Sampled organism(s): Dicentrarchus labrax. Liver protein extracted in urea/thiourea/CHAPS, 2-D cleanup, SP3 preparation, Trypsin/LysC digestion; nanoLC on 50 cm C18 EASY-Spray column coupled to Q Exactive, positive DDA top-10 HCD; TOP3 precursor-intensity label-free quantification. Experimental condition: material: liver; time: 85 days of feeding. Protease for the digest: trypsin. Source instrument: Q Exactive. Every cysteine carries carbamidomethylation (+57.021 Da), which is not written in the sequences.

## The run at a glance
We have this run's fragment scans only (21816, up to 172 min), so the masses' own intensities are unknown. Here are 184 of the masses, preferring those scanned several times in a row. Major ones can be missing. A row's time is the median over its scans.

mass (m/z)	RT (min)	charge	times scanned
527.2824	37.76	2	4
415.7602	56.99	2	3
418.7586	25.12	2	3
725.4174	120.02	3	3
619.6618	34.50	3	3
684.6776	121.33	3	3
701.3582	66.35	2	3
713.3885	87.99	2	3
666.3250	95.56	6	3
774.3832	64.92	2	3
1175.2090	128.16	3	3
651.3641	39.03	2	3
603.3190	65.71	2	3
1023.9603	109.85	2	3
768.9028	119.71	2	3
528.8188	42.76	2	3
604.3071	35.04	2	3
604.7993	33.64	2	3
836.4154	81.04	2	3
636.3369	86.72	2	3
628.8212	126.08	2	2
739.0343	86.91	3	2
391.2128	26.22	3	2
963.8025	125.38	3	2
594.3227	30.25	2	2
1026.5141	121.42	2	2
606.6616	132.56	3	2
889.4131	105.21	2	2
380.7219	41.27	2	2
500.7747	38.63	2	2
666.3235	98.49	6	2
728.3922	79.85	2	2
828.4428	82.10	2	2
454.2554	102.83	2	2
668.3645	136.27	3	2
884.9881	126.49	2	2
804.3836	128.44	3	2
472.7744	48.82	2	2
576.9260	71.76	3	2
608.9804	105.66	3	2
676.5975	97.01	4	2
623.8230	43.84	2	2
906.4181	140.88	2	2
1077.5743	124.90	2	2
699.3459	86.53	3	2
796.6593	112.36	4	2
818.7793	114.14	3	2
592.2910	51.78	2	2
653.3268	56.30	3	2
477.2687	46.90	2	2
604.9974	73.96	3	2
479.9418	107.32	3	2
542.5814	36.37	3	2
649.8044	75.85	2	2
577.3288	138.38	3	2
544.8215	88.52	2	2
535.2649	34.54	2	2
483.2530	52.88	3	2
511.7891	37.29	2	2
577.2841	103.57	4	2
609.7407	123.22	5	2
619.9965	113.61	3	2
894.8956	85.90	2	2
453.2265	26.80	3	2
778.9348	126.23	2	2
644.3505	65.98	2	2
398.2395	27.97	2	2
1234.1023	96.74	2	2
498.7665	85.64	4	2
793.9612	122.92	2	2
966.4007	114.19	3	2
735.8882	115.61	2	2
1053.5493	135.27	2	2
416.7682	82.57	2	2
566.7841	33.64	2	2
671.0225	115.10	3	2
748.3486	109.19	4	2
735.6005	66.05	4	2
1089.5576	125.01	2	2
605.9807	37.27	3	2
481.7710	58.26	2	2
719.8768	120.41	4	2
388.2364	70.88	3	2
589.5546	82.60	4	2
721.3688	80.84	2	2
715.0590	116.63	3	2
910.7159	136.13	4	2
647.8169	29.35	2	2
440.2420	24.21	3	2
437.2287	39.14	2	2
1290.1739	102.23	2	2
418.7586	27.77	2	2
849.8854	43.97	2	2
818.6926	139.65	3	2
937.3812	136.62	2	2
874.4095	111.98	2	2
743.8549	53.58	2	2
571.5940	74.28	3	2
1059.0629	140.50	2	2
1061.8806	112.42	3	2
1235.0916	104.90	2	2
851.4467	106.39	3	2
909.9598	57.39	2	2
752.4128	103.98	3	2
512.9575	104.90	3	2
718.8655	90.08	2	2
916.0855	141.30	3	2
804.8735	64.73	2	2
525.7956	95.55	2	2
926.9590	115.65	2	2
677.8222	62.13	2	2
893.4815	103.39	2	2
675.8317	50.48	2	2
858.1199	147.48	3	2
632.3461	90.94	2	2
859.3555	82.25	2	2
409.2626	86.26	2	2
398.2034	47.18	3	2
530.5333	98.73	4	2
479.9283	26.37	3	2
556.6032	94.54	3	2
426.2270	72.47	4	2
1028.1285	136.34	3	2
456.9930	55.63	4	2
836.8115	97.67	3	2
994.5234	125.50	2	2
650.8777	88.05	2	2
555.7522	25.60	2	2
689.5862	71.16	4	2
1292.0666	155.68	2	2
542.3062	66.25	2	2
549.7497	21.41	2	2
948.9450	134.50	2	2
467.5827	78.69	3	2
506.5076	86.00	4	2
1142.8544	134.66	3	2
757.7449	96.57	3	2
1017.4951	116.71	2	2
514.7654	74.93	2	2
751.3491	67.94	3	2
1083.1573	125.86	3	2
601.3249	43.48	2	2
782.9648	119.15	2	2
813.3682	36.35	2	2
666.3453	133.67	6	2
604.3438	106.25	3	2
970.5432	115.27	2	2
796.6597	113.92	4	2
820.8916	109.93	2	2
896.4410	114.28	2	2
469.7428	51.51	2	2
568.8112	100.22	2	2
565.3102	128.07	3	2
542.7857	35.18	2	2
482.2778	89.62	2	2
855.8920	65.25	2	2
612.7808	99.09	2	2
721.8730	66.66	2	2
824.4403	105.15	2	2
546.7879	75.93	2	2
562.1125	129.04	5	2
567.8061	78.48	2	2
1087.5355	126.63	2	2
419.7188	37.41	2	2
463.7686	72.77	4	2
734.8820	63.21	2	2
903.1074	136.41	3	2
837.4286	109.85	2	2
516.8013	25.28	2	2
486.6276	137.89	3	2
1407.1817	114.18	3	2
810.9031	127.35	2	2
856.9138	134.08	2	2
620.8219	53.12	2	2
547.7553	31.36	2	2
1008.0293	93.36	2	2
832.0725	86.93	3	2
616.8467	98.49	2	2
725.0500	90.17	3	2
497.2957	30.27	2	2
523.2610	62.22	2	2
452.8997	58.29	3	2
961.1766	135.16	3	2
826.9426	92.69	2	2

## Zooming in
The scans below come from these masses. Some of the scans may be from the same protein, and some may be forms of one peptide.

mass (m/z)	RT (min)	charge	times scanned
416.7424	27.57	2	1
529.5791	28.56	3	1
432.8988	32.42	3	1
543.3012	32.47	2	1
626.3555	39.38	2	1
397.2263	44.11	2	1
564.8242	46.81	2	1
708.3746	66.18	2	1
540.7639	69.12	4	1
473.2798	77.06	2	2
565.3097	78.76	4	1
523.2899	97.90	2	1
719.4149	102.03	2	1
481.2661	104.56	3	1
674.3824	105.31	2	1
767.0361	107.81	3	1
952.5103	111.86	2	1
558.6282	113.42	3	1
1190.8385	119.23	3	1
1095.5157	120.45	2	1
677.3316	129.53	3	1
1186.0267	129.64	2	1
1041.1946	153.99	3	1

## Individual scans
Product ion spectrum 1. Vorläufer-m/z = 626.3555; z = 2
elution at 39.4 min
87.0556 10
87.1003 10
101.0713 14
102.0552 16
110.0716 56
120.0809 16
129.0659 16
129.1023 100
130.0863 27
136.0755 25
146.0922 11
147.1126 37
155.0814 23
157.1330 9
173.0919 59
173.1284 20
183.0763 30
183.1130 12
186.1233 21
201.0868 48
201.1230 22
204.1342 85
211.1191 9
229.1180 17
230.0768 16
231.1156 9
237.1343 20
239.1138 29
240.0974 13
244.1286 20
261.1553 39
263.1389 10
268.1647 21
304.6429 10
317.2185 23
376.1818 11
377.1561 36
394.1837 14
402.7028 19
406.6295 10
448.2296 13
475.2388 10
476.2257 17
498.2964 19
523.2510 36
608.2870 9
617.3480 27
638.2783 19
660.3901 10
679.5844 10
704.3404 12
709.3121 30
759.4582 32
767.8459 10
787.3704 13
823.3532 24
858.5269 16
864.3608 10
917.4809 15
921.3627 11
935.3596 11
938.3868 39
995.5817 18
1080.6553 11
Fragment assignments: y1 +K at 147.1126; y2 +G at 204.1342; y3 +I at 317.2185; y6 +ETL at 660.3901; y7 +V at 759.4582; y8 +V at 858.5269; y9 +H at 995.5817; y9^2+ at 498.2964; b3 +QQH at 394.1837; y1-H2O at 129.1023; y1-NH3 at 130.0863; y2-H2O at 186.1233; b2-H2O at 239.1138; b2-NH3 at 240.0974; b3-NH3 at 377.1561; b4-H2O at 475.2388; b4-NH3 at 476.2257; b6-NH3 at 704.3404; b7-H2O^2+ at 402.7028; b8-H2O at 917.4809; a1 at 101.0713; p-H2O^2+ at 617.3480; Imm-E at 102.0552; Imm-H at 110.0716
Possible sequences:
1. QQHVVETLIGK (99%)
Source protein: T-complex protein 1 subunit epsilon (A0A8C4HYI5)

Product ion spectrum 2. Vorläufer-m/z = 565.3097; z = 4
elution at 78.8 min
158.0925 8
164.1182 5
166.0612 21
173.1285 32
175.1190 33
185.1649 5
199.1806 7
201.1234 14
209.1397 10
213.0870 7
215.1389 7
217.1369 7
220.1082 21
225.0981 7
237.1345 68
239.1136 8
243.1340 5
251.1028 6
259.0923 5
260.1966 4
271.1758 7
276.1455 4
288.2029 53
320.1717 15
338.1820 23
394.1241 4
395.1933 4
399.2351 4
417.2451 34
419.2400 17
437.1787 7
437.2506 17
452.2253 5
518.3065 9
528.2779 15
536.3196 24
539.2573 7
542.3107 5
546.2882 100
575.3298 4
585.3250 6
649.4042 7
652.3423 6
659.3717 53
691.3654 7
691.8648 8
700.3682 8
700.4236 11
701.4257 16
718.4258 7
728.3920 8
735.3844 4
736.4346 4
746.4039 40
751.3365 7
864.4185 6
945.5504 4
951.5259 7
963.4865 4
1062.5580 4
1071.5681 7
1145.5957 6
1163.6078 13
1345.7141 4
Fragment assignments: y1 +R at 175.1190; y2 +I at 288.2029; y3 +E at 417.2451; y4 +E at 546.2882; y5 +L at 659.3717; y6 +S at 746.4039; y9 +PDI at 1071.5681; b2 +VH at 237.1345; b3 +T at 338.1820; b4 +V at 437.2506; b5 +V at 536.3196; b6 +I at 649.4042; b7 +S at 736.4346; b13^2+ at 700.3682; y1-NH3 at 158.0925; y2-NH3 at 271.1758; y3-H2O at 399.2351; y4-H2O at 528.2779; y6-H2O at 728.3920; b3-H2O at 320.1717; b4-H2O at 419.2400; b5-H2O at 518.3065; b7-H2O at 718.4258; b9-H2O at 945.5504; b11-H2O^2+ at 585.3250; b13-H2O^2+ at 691.3654; a2 at 209.1397; TV-CO internal at 173.1285; TV internal at 201.1234; PD internal at 213.0870; LE-CO internal at 215.1389; HS internal at 225.0981; HT internal at 239.1136; LE internal at 243.1340; EE internal at 259.0923; HSPD internal at 437.1787; SVQH internal at 452.2253; b13-H2O^2+ iso1 at 691.8648
Possible sequences:
1. VHTVVISVQHSPDISLEEIR (99%)
Source protein: S-adenosylmethionine synthase (A0A8C4HQQ8)

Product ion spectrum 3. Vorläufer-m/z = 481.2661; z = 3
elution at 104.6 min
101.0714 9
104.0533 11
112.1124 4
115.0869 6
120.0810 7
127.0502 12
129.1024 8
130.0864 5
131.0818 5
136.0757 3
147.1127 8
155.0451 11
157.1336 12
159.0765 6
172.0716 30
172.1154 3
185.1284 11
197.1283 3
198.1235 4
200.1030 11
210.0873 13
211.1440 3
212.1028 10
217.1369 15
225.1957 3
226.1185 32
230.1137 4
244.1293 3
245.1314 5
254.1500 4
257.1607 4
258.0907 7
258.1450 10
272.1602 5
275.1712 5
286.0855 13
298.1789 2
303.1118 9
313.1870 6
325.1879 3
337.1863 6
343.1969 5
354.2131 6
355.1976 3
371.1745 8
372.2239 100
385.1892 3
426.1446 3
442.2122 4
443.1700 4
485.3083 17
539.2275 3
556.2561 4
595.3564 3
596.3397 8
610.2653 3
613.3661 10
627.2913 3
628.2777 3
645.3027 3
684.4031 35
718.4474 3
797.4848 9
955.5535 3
Fragment assignments: y1 +K at 147.1127; y2 +Q at 275.1712; y3 +P at 372.2239; y4 +I at 485.3083; y5 +Q at 613.3661; y6 +A at 684.4031; y7 +L at 797.4848; y9 +SA at 955.5535; b2 +GN at 172.0716; b3 +M at 303.1118; b7 at 645.3027; y1-H2O at 129.1024; y1-NH3 at 130.0864; y2-H2O at 257.1607; y2-NH3 at 258.1450; y3-H2O at 354.2131; y3-NH3 at 355.1976; y5-NH3 at 596.3397; b2-NH3 at 155.0451; b3-NH3 at 286.0855; b6-H2O at 556.2561; b7-H2O at 627.2913; b7-NH3 at 628.2777; AS-CO internal at 131.0818; IA-CO internal at 157.1336; AS internal at 159.0765; IA internal at 185.1284; PQ-CO internal at 198.1235; AQ internal at 200.1030; IP internal at 211.1440; ASA-H2O internal at 212.1028; MI-CO internal at 217.1369; PQ internal at 226.1185; ASA internal at 230.1137; MI internal at 245.1314; IAS-H2O internal at 254.1500; IAS internal at 272.1602; LAQ internal at 313.1870; IASA internal at 343.1969; Imm-Q at 101.0714; Imm-M at 104.0533
Possible sequences:
1. GNMIASALAQIPQK (99%)
Source protein: UDP-glucuronosyltransferase (A0A8P4G494)

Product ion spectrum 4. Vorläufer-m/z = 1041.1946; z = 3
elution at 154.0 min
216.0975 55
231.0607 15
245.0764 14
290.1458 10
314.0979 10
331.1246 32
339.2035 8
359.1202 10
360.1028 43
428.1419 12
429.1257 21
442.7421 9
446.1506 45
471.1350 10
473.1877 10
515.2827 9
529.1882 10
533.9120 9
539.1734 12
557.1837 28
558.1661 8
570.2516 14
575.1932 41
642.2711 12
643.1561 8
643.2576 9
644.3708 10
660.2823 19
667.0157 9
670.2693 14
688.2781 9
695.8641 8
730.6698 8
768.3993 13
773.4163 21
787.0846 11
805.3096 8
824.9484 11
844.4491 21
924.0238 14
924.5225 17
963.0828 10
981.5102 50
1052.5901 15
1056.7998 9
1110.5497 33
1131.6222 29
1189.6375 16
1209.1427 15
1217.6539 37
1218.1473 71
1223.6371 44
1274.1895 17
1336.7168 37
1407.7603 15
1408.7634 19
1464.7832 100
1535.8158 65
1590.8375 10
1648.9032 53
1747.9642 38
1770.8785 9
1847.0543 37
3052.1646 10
Fragment assignments: y2 +DR at 290.1458; y5 +QLL at 644.3708; y6 +E at 773.4163; y7 +A at 844.4491; y8 +H at 981.5102; y9 +E at 1110.5497; y10 +L at 1223.6371; y11 +L at 1336.7168; y12 +A at 1407.7603; y13 +G at 1464.7832; y14 +A at 1535.8158; y15 +L at 1648.9032; y15^2+ at 824.9484; y16 +V at 1747.9642; y17 +V at 1847.0543; y17^2+ at 924.0238; y20^2+ +TGV at 1052.5901; y22^2+ +GT at 1131.6222; y24^2+ +GD at 1217.6539; y25^2+ +I at 1274.1895; b2 +SQ at 216.0975; b3 +D at 331.1246; b4 +D at 446.1506; b5 +E at 575.1932; b6 +I at 688.2781; y12-NH3^2+ at 695.8641; y24-NH3^2+ at 1209.1427; b3-NH3 at 314.0979; b4-H2O at 428.1419; b4-NH3 at 429.1257; b5-H2O at 557.1837; b5-NH3 at 558.1661; b6-H2O at 670.2693; a6 at 660.2823; DD internal at 231.0607; DE internal at 245.0764; QDD internal at 359.1202; DDE internal at 360.1028; DDEI internal at 473.1877; y17^2+ iso1 at 924.5225; y24^2+ iso1 at 1218.1473; y12 iso1 at 1408.7634
Possible sequences:
1. SQDDEIGDGTTGVVVLAGALLEHAEQLLDR (99%)
Source protein: T-complex protein 1 subunit epsilon (A0A8C4HYI5)

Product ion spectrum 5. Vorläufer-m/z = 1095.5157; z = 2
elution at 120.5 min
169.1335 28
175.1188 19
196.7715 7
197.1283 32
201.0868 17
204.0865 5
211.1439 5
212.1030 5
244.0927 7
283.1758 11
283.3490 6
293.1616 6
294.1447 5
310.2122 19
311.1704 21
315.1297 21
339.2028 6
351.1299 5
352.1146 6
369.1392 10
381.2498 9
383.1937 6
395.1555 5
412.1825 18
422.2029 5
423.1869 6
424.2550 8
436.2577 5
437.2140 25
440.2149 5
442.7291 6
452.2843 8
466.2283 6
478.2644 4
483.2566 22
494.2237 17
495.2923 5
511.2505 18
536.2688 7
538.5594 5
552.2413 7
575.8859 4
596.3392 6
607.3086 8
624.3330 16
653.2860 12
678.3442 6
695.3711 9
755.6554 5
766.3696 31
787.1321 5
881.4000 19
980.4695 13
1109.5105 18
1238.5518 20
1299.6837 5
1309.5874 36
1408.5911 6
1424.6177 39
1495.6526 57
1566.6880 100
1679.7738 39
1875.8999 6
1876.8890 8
Fragment assignments: y1 +R at 175.1188; y3 +FD at 437.2140; y4 +D at 552.2413; y5 +T at 653.2860; y6 +L at 766.3696; y7 +D at 881.4000; y8 +V at 980.4695; y9 +E at 1109.5105; y10 +E at 1238.5518; y11 +A at 1309.5874; y12 +D at 1424.6177; y13 +A at 1495.6526; y14 +A at 1566.6880; y15 +I at 1679.7738; y17 +PV at 1875.8999; b2 +AE at 201.0868; b3 +N at 315.1297; b4 +P at 412.1825; b5 +V at 511.2505; b6 +I at 624.3330; b7 +A at 695.3711; b4-NH3 at 395.1555; b5-NH3 at 494.2237; b6-NH3 at 607.3086; b7-NH3 at 678.3442; a5 at 483.2566; a6 at 596.3392; PV-CO internal at 169.1335; PV internal at 197.1283; NP internal at 212.1030; EN internal at 244.0927; PVI internal at 310.2122; NPV internal at 311.1704; PVIA internal at 381.2498; NPVI internal at 424.2550; ENPV internal at 440.2149; PVIAA internal at 452.2843; y17 iso1 at 1876.8890
Possible sequences:
1. AENPVIAADAEEVDLTDFDR (99%)
Source protein: DnaJ homolog subfamily A member 2 (dnaja2b, A0A8C4IER4)

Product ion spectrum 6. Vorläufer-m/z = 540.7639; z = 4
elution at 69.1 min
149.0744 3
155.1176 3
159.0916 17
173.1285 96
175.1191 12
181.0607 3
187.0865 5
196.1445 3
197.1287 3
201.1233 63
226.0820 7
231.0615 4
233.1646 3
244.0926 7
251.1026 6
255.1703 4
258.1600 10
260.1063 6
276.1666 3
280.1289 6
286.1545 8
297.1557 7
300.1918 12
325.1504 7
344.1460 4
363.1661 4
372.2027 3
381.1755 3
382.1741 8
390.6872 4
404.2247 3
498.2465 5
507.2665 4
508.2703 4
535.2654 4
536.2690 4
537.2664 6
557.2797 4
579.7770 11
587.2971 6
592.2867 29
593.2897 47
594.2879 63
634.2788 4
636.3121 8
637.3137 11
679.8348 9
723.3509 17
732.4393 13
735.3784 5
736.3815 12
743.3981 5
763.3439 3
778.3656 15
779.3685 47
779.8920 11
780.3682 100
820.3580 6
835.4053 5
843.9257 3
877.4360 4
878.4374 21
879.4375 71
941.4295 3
Fragment assignments: y1 +R at 175.1191; y5 at 587.2971; y6 +R at 743.3981; y6^2+ at 372.2027; y8^2+ +HD at 498.2465; y9^2+ +Y at 579.7770; y11^2+ +SI at 679.8348; y12^2+ +S at 723.3509; y13^2+ +L at 779.8920; y14^2+ +Q at 843.9257; b2 +EN at 244.0926; y14-NH3^2+ at 835.4053; b2-H2O at 226.0820; b3-H2O at 325.1504; b13-H2O^2+ at 778.3656
Possible sequences:
1. ENVMQLSSIYHDRPMSPR (99%)
Source protein: UDP-glucuronosyltransferase (A0A8P4G494)
Apparently also in the isolation window: SIVWGMQTR [z=2] - b2 at 201.1233; y2 at 276.1666; b3 at 300.1918; y3 at 404.2247; y4 at 535.2654; y5 at 592.2867; y7 at 877.4360

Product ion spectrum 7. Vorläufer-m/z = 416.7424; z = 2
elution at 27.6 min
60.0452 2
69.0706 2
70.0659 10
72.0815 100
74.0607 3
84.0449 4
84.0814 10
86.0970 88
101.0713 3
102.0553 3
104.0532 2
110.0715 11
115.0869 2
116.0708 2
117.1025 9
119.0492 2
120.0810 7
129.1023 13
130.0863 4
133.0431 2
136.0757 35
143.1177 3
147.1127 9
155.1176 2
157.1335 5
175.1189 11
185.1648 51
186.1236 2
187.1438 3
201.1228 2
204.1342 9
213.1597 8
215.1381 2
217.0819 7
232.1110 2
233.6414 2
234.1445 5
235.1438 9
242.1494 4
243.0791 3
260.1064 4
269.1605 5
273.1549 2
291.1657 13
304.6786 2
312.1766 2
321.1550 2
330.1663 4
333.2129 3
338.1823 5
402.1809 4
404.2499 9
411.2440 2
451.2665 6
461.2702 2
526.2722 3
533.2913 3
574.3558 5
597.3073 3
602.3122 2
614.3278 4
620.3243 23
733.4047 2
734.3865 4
Fragment assignments: y1 +K at 147.1127; y2 +G at 204.1342; y3 +S at 291.1657; y4 +L at 404.2499; y5 +E at 533.2913; y6 +S at 620.3243; y7 +I at 733.4047; b2 +VI at 213.1597; y1-H2O at 129.1023; y1-NH3 at 130.0863; y2-H2O at 186.1236; y3-H2O at 273.1549; y6-H2O at 602.3122; a2 at 185.1648; IS internal at 201.1228; SE internal at 217.0819; ISE internal at 330.1663; Imm-S at 60.0452; Imm-V at 72.0815; Imm-E-H2O at 84.0449; Imm-K-NH3 at 84.0814; Imm-L/I at 86.0970; Imm-E at 102.0553
Possible sequences:
1. VISELSGK (99%)
Source protein: Large ribosomal subunit protein P2 (A0A8C4NVS8)

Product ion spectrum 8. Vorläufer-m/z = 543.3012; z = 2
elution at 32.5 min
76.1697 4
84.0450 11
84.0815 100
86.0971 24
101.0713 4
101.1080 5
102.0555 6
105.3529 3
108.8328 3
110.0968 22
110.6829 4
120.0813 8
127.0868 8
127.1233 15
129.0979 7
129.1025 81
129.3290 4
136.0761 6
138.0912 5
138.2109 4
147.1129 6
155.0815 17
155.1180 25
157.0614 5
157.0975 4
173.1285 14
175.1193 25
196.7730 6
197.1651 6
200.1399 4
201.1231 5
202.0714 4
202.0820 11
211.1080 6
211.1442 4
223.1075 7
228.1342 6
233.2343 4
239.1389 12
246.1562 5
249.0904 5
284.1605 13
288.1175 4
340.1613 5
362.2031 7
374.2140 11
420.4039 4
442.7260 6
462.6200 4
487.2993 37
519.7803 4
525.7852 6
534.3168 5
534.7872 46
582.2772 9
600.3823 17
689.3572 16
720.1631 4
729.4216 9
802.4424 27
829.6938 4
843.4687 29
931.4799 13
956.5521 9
Fragment assignments: y1 +R at 175.1193; y2 +A at 246.1562; y3 +Q at 374.2140; y4 +L at 487.2993; y5 +L at 600.3823; y6 +E at 729.4216; y8 +QV at 956.5521; b5-NH3 at 582.2772; a1 at 102.0555; p-NH3^2+ at 534.7872; Imm-E-H2O at 84.0450; Imm-L/I at 86.0971; Imm-Q at 101.0713
Possible sequences:
1. EQVELLQAR (90%)
2. EVQELLQAR (10%)
The peaks leave doubt about the order of one residue pair.
Source protein: EF-hand domain-containing protein (ninl, A0A8C4HEA4)

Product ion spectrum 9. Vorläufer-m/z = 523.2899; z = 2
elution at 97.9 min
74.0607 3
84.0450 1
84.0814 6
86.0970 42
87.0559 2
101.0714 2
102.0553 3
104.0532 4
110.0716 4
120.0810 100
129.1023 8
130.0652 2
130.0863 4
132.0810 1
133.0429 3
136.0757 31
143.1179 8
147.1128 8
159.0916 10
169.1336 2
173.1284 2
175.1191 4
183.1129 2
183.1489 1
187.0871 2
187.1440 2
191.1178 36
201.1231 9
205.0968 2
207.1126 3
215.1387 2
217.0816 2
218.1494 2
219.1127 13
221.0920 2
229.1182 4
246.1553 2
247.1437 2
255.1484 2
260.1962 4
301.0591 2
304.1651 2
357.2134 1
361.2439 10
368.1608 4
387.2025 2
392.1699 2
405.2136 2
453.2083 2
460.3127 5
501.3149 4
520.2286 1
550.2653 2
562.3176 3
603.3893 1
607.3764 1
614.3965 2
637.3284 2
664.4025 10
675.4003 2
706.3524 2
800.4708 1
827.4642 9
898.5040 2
Fragment assignments: y1 +K at 147.1128; y2 +L at 260.1962; y3 +T at 361.2439; y4 +V at 460.3127; y5 +F at 607.3764; y6 +G at 664.4025; y7 +Y at 827.4642; y8 +A at 898.5040; b2 +FA at 219.1127; y1-H2O at 129.1023; y1-NH3 at 130.0863; a2 at 191.1178; VT-CO internal at 173.1284; VT-H2O internal at 183.1129; TL-CO internal at 187.1440; VT internal at 201.1231; GF internal at 205.0968; TL internal at 215.1387; YG internal at 221.0920; FV internal at 247.1437; GFV internal at 304.1651; YGF internal at 368.1608; GFVT internal at 405.2136; Imm-T at 74.0607; Imm-K-NH3 at 84.0814; Imm-L/I at 86.0970; Imm-F at 120.0810; Imm-Y at 136.0757
Possible sequences:
1. FAYGFVTLK (99%)
Source protein: Beta-galactosidase (glb1l, A0A8C4DAQ0)

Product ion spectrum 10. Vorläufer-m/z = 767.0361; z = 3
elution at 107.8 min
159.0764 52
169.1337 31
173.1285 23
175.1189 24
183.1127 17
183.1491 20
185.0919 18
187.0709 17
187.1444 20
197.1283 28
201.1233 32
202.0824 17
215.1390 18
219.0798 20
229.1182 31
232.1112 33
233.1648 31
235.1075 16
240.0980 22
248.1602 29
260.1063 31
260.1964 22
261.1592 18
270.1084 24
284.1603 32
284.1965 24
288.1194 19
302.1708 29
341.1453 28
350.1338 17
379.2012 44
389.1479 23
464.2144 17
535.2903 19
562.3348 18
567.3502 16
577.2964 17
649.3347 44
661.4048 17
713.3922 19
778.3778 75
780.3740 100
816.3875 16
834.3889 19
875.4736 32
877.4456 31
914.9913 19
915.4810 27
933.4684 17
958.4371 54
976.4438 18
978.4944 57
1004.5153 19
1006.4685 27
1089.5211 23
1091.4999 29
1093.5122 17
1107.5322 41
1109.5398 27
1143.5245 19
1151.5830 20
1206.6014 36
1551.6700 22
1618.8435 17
Fragment assignments: y2 +TK at 248.1602; y3 +M at 379.2012; y5 +GV at 535.2903; y6 +N at 649.3347; y7 +E at 778.3778; y8 +V at 877.4456; y9 +T at 978.4944; y10 +E at 1107.5322; y11 +V at 1206.6014; b2 +FS at 235.1075; b4 +QT at 464.2144; b5 +L at 577.2964; b8 +EQV at 933.4684; y10-H2O at 1089.5211; b7-H2O at 816.3875; CVE internal at 389.1479
Possible sequences:
1. FSQTLEQVCVETVENGVMTK (99%)
Source protein: Isocitrate dehydrogenase [NADP] (LOC127351665, A0A8P4KP57)

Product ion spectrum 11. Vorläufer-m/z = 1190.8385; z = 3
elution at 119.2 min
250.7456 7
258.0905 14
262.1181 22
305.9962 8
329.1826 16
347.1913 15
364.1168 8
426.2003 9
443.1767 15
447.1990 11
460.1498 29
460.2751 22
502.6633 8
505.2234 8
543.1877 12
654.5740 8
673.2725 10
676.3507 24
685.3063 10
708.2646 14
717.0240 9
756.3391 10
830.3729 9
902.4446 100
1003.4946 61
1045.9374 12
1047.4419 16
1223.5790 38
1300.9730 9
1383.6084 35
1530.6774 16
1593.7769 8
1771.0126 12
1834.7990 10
Fragment assignments: y3 +EAK at 347.1913; y4 +I at 460.2751; y6 +SE at 676.3507; y8 +PE at 902.4446; y9 +T at 1003.4946; y11 +GY at 1223.5790; y12 +C at 1383.6084; y13 +F at 1530.6774; y18^2+ at 1045.9374; b2 +NF at 262.1181; b4 +NA at 447.1990; y3-H2O at 329.1826; b6-NH3 at 673.2725; b9-NH3 at 1047.4419; PC internal at 258.0905; PESE internal at 443.1767; PCSD internal at 460.1498; PESEIE internal at 685.3063; PCSDTF internal at 708.2646
Possible sequences:
1. NFNAGWCTIGASSNPCSDTFCGYTPESEIEAK (90%)
Source protein: Carboxypeptidase B1 (tissue) (A0A8C4EG06)

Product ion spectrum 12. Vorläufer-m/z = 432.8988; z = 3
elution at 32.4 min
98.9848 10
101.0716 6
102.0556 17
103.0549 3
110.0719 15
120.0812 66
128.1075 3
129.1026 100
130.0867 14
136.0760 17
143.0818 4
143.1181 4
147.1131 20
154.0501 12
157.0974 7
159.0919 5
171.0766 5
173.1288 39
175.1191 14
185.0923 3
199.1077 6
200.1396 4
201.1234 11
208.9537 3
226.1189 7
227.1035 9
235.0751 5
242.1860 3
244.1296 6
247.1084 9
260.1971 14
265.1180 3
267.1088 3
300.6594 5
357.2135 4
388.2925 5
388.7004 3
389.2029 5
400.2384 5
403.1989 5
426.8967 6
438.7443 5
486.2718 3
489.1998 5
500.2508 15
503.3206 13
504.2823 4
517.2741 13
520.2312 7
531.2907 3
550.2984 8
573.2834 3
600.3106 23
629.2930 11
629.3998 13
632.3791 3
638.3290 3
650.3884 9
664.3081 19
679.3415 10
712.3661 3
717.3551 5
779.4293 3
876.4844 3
Fragment assignments: y1 +K at 147.1131; y2 +L at 260.1971; y3 +K at 388.2925; y4 +D at 503.3206; y5 +F at 650.3884; y6 +E at 779.4293; y7 +P at 876.4844; y7^2+ at 438.7443; y1-H2O at 129.1026; y1-NH3 at 130.0867; y2-H2O at 242.1860; y5-H2O at 632.3791; b3-H2O at 403.1989; b4-H2O at 500.2508; b5-H2O at 629.2930; a1 at 102.0556; a2 at 265.1180; p-H2O^3+ at 426.8967; DKL internal at 357.2135; PEFD internal at 489.1998; FDKL internal at 504.2823; Imm-F at 120.0812; Imm-Y at 136.0760
Possible sequences:
1. EYKPEFDKLK (99%)
Source protein: Isocitrate dehydrogenase [NADP] (LOC127351665, A0A8P4KP57)

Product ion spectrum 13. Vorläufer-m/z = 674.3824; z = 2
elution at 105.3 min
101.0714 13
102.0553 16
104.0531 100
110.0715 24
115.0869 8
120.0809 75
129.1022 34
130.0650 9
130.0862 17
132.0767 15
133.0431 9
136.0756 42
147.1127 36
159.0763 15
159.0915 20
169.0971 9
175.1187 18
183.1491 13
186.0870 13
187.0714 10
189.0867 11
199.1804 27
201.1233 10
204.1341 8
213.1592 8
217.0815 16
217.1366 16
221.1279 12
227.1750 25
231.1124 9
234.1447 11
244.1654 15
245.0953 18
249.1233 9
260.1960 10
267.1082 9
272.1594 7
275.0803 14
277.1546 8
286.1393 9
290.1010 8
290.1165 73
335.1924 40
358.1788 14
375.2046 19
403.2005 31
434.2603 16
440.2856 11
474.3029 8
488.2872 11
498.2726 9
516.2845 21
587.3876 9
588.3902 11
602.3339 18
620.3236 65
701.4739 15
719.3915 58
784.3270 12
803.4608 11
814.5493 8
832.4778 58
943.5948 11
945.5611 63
Fragment assignments: y1 +K at 147.1127; y2 +S at 234.1447; y3 +T at 335.1924; y4 +V at 434.2603; y6 +GE at 620.3236; y7 +V at 719.3915; y8 +L at 832.4778; y9 +L at 945.5611; b2 +TG at 159.0763; b3 +M at 290.1165; b4 +I at 403.2005; b5 +L at 516.2845; y1-H2O at 129.1022; y1-NH3 at 130.0862; b5-H2O at 498.2726; a4 at 375.2046; a5 at 488.2872; GE internal at 187.0714; TS internal at 189.0867; IL-CO internal at 199.1804; VT internal at 201.1233; LV internal at 213.1592; IL internal at 227.1750; VGE internal at 286.1393; Imm-E at 102.0553; Imm-M at 104.0531
Possible sequences:
1. TGMILLVGEVTSK (99%)
Source protein: S-adenosylmethionine synthase (A0A8C4HQQ8)

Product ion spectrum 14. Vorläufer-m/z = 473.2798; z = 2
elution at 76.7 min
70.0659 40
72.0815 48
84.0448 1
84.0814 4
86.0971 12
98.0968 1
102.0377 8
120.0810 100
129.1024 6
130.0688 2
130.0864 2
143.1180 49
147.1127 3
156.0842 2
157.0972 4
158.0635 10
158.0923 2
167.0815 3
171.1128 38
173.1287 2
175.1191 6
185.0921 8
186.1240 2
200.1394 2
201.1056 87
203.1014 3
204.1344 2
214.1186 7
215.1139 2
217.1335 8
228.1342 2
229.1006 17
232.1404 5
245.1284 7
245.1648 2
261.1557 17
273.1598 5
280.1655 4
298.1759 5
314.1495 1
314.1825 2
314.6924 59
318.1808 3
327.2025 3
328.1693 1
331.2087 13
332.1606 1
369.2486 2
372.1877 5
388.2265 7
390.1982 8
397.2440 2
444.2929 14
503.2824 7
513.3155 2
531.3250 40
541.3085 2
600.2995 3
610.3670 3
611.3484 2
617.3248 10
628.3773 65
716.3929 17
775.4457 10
Fragment assignments: no assignments
Possible sequences: unknown

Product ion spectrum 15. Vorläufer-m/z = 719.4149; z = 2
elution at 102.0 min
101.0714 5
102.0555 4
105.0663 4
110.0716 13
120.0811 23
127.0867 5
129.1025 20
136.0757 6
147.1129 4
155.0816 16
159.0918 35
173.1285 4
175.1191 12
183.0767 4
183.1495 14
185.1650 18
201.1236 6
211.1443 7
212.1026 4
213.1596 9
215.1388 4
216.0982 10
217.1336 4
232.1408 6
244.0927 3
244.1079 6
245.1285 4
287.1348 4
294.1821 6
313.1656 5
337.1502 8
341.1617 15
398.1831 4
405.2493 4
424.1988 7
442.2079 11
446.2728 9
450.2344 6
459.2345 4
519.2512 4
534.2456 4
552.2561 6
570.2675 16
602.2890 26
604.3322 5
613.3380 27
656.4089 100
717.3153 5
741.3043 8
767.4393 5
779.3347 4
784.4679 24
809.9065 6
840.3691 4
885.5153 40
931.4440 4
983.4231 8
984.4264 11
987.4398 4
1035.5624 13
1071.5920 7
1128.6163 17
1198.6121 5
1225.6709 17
Fragment assignments: y1 +R at 175.1191; y2 +G at 232.1408; y4 +TI at 446.2728; y6 +PI at 656.4089; y7 +Q at 784.4679; y8 +T at 885.5153; y9 +W at 1071.5920; y10 +G at 1128.6163; y11 +P at 1225.6709; y11^2+ at 613.3380; b2 +LV at 213.1596; y7-NH3 at 767.4393; y11-H2O^2+ at 604.3322; a2 at 185.1650; PG-CO internal at 127.0867; PG internal at 155.0816; PI-CO internal at 183.1495; PI internal at 211.1443; IT internal at 215.1388; GW internal at 244.1079; PGW internal at 341.1617; PGWT internal at 442.2079; PGWTQ internal at 570.2675; Imm-Q at 101.0714; Imm-W at 159.0918
Possible sequences:
1. LVPGWTQPITIGR (99%)
Source protein: a variant or close relative of Isocitrate dehydrogenase [NADP] (LOC127351665, A0A8P4KP57)

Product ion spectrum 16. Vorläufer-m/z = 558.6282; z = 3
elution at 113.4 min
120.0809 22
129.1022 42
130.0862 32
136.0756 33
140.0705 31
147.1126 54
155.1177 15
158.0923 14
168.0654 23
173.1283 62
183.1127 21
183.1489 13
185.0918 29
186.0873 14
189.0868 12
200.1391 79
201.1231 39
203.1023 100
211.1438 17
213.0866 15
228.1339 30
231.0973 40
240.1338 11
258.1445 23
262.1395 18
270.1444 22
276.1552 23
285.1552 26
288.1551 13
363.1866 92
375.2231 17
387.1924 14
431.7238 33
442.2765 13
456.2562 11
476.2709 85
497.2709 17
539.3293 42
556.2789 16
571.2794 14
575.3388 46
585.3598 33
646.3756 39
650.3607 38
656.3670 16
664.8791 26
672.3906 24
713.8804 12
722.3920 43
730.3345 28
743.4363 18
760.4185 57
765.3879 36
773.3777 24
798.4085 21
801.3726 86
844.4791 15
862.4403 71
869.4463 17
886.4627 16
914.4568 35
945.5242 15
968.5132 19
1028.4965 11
Fragment assignments: y1 +K at 147.1126; y2 +E at 276.1552; y3 +S at 363.1866; y4 +I at 476.2709; y5 +V at 575.3388; y6 +A at 646.3756; y7 +N at 760.4185; y12^2+ at 664.8791; y13^2+ +D at 722.3920; b2 +TE at 231.0973; b6 at 730.3345; b7 +A at 801.3726; b8 +I at 914.4568; b9 +N at 1028.4965; y1-H2O at 129.1022; y1-NH3 at 130.0862; y2-H2O at 258.1445; y12-NH3^2+ at 656.3670; y13-NH3^2+ at 713.8804; b2-H2O at 213.0866; a2 at 203.1023; a7 at 773.3777; a8 at 886.4627; NA-CO internal at 158.0923; IS-CO internal at 173.1283; IS-H2O internal at 183.1127; NA internal at 186.0873; IN-CO internal at 200.1391; IS internal at 201.1231; IN internal at 228.1339; NAV internal at 285.1552; LRDA internal at 456.2562
Possible sequences:
1. TEDLRDAINAVISEK (99%)
Source protein: UDP-glucuronosyltransferase (A0A8P4G494)

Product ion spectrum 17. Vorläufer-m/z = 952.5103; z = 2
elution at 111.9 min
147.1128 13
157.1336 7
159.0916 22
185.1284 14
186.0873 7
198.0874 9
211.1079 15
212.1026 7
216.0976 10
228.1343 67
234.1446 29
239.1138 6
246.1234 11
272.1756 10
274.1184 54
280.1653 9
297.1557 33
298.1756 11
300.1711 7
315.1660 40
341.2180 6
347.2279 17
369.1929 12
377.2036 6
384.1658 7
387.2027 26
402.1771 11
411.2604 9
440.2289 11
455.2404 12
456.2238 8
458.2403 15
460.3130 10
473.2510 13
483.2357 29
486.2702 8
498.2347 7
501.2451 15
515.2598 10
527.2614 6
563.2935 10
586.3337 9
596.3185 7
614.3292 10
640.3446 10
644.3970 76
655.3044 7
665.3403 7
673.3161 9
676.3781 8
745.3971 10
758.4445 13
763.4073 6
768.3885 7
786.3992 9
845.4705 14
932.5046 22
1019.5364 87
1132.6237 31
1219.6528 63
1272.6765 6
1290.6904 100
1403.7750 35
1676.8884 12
Fragment assignments: y1 +K at 147.1128; y2 +S at 234.1446; y3 +I at 347.2279; y4 +L at 460.3130; y6 +PS at 644.3970; y7 +N at 758.4445; y8 +S at 845.4705; y9 +S at 932.5046; y10 +S at 1019.5364; y11 +I at 1132.6237; y12 +S at 1219.6528; y13 +A at 1290.6904; y14 +I at 1403.7750; y16 +SW at 1676.8884; b2 +VQ at 228.1343; b3 +S at 315.1660; b4 +W at 501.2451; b5 +I at 614.3292; y9-NH3^2+ at 458.2403; y13-H2O at 1272.6765; b2-NH3 at 211.1079; b3-H2O at 297.1557; b4-H2O at 483.2357; b5-H2O at 596.3185; a4 at 473.2510; a5 at 586.3337; IA-CO internal at 157.1336; IA internal at 185.1284; QS-H2O internal at 198.0874; NP internal at 212.1026; QS internal at 216.0976; SW-CO internal at 246.1234; WI-CO internal at 272.1756; SW internal at 274.1184; PSL-H2O internal at 280.1653; PSL internal at 298.1756; WI internal at 300.1711; SWI-H2O internal at 369.1929; QSW-H2O internal at 384.1658; SWI internal at 387.2027; QSW internal at 402.1771; PSLI internal at 411.2604; QSWI internal at 515.2598; Imm-W at 159.0916
Possible sequences:
1. VQSWIASISSSNPSLISK (99%)
Source protein: Carboxypeptidase B1 (tissue) (A0A8C4EG06)

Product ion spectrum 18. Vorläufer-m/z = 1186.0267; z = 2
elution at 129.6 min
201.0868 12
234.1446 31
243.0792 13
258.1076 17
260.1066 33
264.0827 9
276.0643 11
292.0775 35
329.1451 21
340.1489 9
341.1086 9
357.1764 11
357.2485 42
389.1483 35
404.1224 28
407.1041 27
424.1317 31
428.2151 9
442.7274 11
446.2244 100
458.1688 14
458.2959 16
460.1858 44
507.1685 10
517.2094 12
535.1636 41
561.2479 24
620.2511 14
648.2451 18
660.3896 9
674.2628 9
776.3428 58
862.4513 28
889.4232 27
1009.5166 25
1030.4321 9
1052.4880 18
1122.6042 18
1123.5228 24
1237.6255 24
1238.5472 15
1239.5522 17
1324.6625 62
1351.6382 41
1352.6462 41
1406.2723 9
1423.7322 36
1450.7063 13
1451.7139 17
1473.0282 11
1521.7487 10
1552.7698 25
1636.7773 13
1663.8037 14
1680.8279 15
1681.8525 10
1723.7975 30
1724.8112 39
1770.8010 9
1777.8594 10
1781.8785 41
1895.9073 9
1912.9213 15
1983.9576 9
Fragment assignments: y2 +SK at 234.1446; y4 +PD at 446.2244; y5 +D at 561.2479; y7 +SQ at 776.3428; y8 +L at 889.4232; y9 +Y at 1052.4880; y10 +A at 1123.5228; y11 +D at 1238.5472; y12 +L at 1351.6382; y13 +V at 1450.7063; y14 +A at 1521.7487; y15 +D at 1636.7773; y16 +S at 1723.7975; b2 +MC at 292.0775; b3 +D at 407.1041; b4 +Q at 535.1636; b5 +I at 648.2451; y4-H2O at 428.2151; a2 at 264.0827; a4 at 507.1685; a5 at 620.2511; DQI internal at 357.1764; CDQ internal at 404.1224; CDQI internal at 517.2094; y11 iso1 at 1239.5522; y12 iso1 at 1352.6462; y13 iso1 at 1451.7139; y16 iso1 at 1724.8112
Possible sequences:
1. MCDQISDAVLDAYLSQDPDSK (99%)
Source protein: S-adenosylmethionine synthase (A0A8C4HQQ8)
Apparently also in the isolation window: MQEAMTQEVSDIFSDTTTPIK [z=2] - b2 at 260.1066; y3 at 357.2485; b3 at 389.1483; y4 at 458.2959; b4 at 460.1858; y6 at 660.3896; y8 at 862.4513; y9 at 1009.5166; y10 at 1122.6042; y11 at 1237.6255; y12 at 1324.6625; y13 at 1423.7322; y14 at 1552.7698; y15 at 1680.8279; y16 at 1781.8785; y17 at 1912.9213; y18 at 1983.9576

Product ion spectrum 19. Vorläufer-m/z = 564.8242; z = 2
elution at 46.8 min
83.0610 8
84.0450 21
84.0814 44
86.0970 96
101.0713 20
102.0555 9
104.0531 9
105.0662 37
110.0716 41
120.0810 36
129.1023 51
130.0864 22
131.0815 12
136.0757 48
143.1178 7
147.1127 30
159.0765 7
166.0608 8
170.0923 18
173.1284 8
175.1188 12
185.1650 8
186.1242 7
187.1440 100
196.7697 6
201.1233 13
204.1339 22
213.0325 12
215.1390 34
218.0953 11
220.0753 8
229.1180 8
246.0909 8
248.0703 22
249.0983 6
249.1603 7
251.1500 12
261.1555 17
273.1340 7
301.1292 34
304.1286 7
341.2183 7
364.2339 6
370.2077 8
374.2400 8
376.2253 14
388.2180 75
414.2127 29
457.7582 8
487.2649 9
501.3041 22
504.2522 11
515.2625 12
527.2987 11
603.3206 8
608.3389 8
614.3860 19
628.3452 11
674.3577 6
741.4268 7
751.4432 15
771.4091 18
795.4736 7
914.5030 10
Fragment assignments: y1 +K at 147.1127; y2 +G at 204.1339; y4 +PS at 388.2180; y5 +L at 501.3041; y6 +L at 614.3860; y7 +H at 751.4432; y7^2+ at 376.2253; y8 +Y at 914.5030; y8^2+ at 457.7582; b2 +TI at 215.1390; b4 +YH at 515.2625; b5 +L at 628.3452; b6 +L at 741.4268; y1-H2O at 129.1023; y1-NH3 at 130.0864; y2-H2O at 186.1242; y4-H2O at 370.2077; a2 at 187.1440; a4 at 487.2649; HL internal at 251.1500; YH-CO internal at 273.1340; YH internal at 301.1292; HLL internal at 364.2339; IYH internal at 414.2127; IYHL internal at 527.2987; Imm-K-NH3 at 84.0814; Imm-L/I at 86.0970; Imm-H at 110.0716; Imm-Y at 136.0757
Possible sequences:
1. TIYHLLPSGK (99%)
Source protein: S-adenosylmethionine synthase (A0A8C4HQQ8)

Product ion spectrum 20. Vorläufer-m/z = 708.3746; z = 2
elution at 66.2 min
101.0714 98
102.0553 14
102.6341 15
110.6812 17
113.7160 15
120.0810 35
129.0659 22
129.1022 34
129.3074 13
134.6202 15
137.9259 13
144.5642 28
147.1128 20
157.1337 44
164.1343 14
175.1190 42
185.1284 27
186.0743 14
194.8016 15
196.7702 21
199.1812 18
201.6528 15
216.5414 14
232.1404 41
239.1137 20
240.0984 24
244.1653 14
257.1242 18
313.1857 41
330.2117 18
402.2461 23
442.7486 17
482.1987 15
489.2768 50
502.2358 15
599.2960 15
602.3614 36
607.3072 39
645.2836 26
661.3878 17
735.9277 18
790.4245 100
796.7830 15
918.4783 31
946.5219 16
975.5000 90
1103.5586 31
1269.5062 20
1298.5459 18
Fragment assignments: y1 +R at 175.1190; y2 +G at 232.1404; y4 +GI at 402.2461; y5 +S at 489.2768; y6 +L at 602.3614; y8 +GM at 790.4245; y9 +Q at 918.4783; y10 +G at 975.5000; y11 +Q at 1103.5586; b2 +AL at 185.1284; b3 +Q at 313.1857; y12-H2O^2+ at 607.3072; a2 at 157.1337; QQ internal at 257.1242; Imm-Q at 101.0714
Possible sequences:
1. ALQQGQGMLSGIGR (99%)
Source protein: Nuclear pore complex protein Nup133 (nup133, A0A8C4HK39)

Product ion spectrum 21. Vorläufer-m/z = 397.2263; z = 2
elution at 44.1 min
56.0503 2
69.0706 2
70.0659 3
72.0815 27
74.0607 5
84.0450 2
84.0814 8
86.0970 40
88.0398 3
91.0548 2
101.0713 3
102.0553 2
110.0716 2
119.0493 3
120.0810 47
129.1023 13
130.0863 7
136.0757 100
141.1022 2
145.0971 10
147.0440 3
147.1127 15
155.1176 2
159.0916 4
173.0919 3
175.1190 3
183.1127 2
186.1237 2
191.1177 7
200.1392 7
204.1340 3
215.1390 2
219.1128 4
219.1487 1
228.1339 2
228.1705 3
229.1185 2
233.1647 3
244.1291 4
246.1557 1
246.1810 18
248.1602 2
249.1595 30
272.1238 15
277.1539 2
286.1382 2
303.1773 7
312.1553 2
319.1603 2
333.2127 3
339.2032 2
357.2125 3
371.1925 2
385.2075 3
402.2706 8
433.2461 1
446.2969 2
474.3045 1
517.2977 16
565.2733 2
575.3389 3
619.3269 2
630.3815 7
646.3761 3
Fragment assignments: y1 +K at 147.1127; y2 +V at 246.1810; y4 +GV at 402.2706; y5 +D at 517.2977; y6 +L at 630.3815; b2 +YL at 277.1539; y1-H2O at 129.1023; y1-NH3 at 130.0863; y2-H2O at 228.1705; a2 at 249.1595; LD internal at 229.1185; DGV internal at 272.1238; LDG internal at 286.1382; DGVV internal at 371.1925; LDGV internal at 385.2075; Imm-V at 72.0815; Imm-K-NH3 at 84.0814; Imm-L/I at 86.0970; Imm-D at 88.0398; Imm-Y at 136.0757
Possible sequences:
1. YLDGVVK (95%)
Source protein: UDP-glucuronosyltransferase (A0A8P4G494)

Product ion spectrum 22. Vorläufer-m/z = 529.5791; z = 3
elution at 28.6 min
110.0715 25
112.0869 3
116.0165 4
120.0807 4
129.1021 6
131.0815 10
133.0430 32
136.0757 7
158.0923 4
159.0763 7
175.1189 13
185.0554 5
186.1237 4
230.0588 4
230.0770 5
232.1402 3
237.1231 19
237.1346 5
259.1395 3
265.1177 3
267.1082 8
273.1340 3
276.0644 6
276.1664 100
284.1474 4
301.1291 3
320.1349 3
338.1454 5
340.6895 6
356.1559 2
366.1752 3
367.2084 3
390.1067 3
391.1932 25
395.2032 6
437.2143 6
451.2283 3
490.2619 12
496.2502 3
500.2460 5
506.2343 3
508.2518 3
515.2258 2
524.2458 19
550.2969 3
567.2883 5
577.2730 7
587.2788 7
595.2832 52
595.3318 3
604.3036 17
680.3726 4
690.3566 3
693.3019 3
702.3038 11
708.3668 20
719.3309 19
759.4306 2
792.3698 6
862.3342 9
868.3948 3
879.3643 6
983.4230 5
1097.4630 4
Fragment assignments: y1 +R at 175.1189; y2 +T at 276.1664; y3 +D at 391.1932; y4 +V at 490.2619; y5 +N at 604.3036; y6 +D at 719.3309; y7 +C at 879.3643; b2 +SA at 159.0763; b4 +VH at 395.2032; b5 +E at 524.2458; b6 +A at 595.2832; b7 +L at 708.3668; b8 +C at 868.3948; b9 +D at 983.4230; b10 +N at 1097.4630; y1-NH3 at 158.0923; y2-NH3 at 259.1395; y4-NH3^2+ at 237.1231; y5-NH3 at 587.2788; y6-NH3 at 702.3038; y7-NH3 at 862.3342; b5-H2O at 506.2343; b6-H2O at 577.2730; b7-H2O at 690.3566; a2 at 131.0815; a4 at 367.2084; a5 at 496.2502; a6 at 567.2883; a7 at 680.3726; DN internal at 230.0770; VH internal at 237.1346; HE internal at 267.1082; CD internal at 276.0644; HEA-H2O internal at 320.1349; HEA internal at 338.1454; VHE internal at 366.1752; CDN internal at 390.1067; AVHE internal at 437.2143; HEAL internal at 451.2283; Imm-H at 110.0715; Imm-R-NH3 at 112.0869; Imm-C(cam) at 133.0430
Possible sequences:
1. SAVHEALCDNVDTR (99%)
Source protein: Cysteine--tRNA ligase, cytoplasmic (cars1, A0A8C4EUS7)

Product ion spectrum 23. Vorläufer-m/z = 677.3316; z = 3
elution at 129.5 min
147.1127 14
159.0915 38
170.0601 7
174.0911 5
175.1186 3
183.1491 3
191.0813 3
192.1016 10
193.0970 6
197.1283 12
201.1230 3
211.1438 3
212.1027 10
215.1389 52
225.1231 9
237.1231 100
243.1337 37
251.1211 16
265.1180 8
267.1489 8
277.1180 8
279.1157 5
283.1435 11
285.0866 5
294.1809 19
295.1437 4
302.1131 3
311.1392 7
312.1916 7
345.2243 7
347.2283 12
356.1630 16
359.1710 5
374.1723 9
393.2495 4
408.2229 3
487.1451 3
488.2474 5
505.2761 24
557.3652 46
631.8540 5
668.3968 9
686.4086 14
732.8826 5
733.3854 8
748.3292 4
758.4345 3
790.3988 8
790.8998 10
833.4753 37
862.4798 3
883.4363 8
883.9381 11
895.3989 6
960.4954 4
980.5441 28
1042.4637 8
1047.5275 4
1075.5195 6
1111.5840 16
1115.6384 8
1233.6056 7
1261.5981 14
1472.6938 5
Fragment assignments: y1 +K at 147.1127; y2 +F at 294.1809; y3 +N at 408.2229; y4 +P at 505.2761; y7 +PFL at 862.4798; y9 +PR at 1115.6384; y10^2+ +F at 631.8540; y12^2+ +SD at 732.8826; y13^2+ +D at 790.3988; y14^2+ +W at 883.4363; b2 +TY at 265.1180; y4-NH3 at 488.2474; a2 at 237.1231; PNF internal at 359.1710; Imm-W at 159.0915; y12^2+ iso1 at 733.3854; y13^2+ iso1 at 790.8998; y14^2+ iso1 at 883.9381
Possible sequences:
1. TYWDSDFPRPFLPNFK (99%)
Source protein: UDP-glucuronosyltransferase (A0A8P4G494)

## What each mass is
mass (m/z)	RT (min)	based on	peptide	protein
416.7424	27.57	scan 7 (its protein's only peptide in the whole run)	VISELSGK	Large ribosomal subunit protein P2 (A0A8C4NVS8) (rests on one peptide)
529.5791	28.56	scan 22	SAVHEALCDNVDTR	cars1
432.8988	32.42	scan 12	EYKPEFDKLK	Isocitrate dehydrogenase [NADP] (A0A8P4KP57)
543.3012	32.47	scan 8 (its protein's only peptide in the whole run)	EQVELLQAR	ninl (rests on one peptide)
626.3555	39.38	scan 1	QQHVVETLIGK	T-complex protein 1 subunit epsilon (A0A8C4HYI5)
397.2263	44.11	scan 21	YLDGVVK	UDP-glucuronosyltransferase (A0A8P4G494)
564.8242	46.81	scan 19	TIYHLLPSGK	S-adenosylmethionine synthase (A0A8C4HQQ8)
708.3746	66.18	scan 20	ALQQGQGMLSGIGR	nup133
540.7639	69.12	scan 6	ENVMQLSSIYHDRPMSPR	UDP-glucuronosyltransferase (A0A8P4G494)
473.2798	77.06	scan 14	unknown	-
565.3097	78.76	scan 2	VHTVVISVQHSPDISLEEIR	S-adenosylmethionine synthase (A0A8C4HQQ8)
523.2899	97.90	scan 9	FAYGFVTLK	glb1l
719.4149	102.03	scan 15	LVPGWTQPITIGR	a variant or close relative of Isocitrate dehydrogenase [NADP] (A0A8P4KP57)
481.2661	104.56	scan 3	GNMIASALAQIPQK	UDP-glucuronosyltransferase (A0A8P4G494)
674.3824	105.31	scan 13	TGMILLVGEVTSK	S-adenosylmethionine synthase (A0A8C4HQQ8)
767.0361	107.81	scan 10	FSQTLEQVCVETVENGVMTK	Isocitrate dehydrogenase [NADP] (A0A8P4KP57)
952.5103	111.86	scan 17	VQSWIASISSSNPSLISK	Carboxypeptidase B1 (tissue) (A0A8C4EG06)
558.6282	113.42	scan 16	TEDLRDAINAVISEK	UDP-glucuronosyltransferase (A0A8P4G494)
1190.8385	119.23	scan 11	NFNAGWCTIGASSNPCSDTFCGYTPESEIEAK	Carboxypeptidase B1 (tissue) (A0A8C4EG06)
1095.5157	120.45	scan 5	AENPVIAADAEEVDLTDFDR	dnaja2b
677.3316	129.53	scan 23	TYWDSDFPRPFLPNFK	UDP-glucuronosyltransferase (A0A8P4G494)
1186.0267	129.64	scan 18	MCDQISDAVLDAYLSQDPDSK	S-adenosylmethionine synthase (A0A8C4HQQ8)
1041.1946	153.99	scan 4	SQDDEIGDGTTGVVVLAGALLEHAEQLLDR	T-complex protein 1 subunit epsilon (A0A8C4HYI5)

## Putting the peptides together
- Scans 1 and 4: 2 peptides of T-complex protein 1 subunit epsilon (A0A8C4HYI5). These scans cover residues 123-152 and 529-539 of its 567 residues.
- Scans 2, 13, 18 and 19: 4 peptides of S-adenosylmethionine synthase (A0A8C4HQQ8). These scans cover residues 35-55, 64-76, 202-221 and 242-251 of its 397 residues.
- Scans 3, 6, 16, 21 and 23: 5 peptides of UDP-glucuronosyltransferase (A0A8P4G494). These scans cover residues 127-133, 261-276, 322-335, 423-437 and 441-458 of its 530 residues.
- Scans 10, 12 and 15: 3 peptides of Isocitrate dehydrogenase [NADP] (LOC127351665, A0A8P4KP57) or of its close relatives.
- Scans 11 and 17: 2 peptides of Carboxypeptidase B1 (tissue) (A0A8C4EG06). These scans cover residues 156-173 and 285-316 of its 449 residues.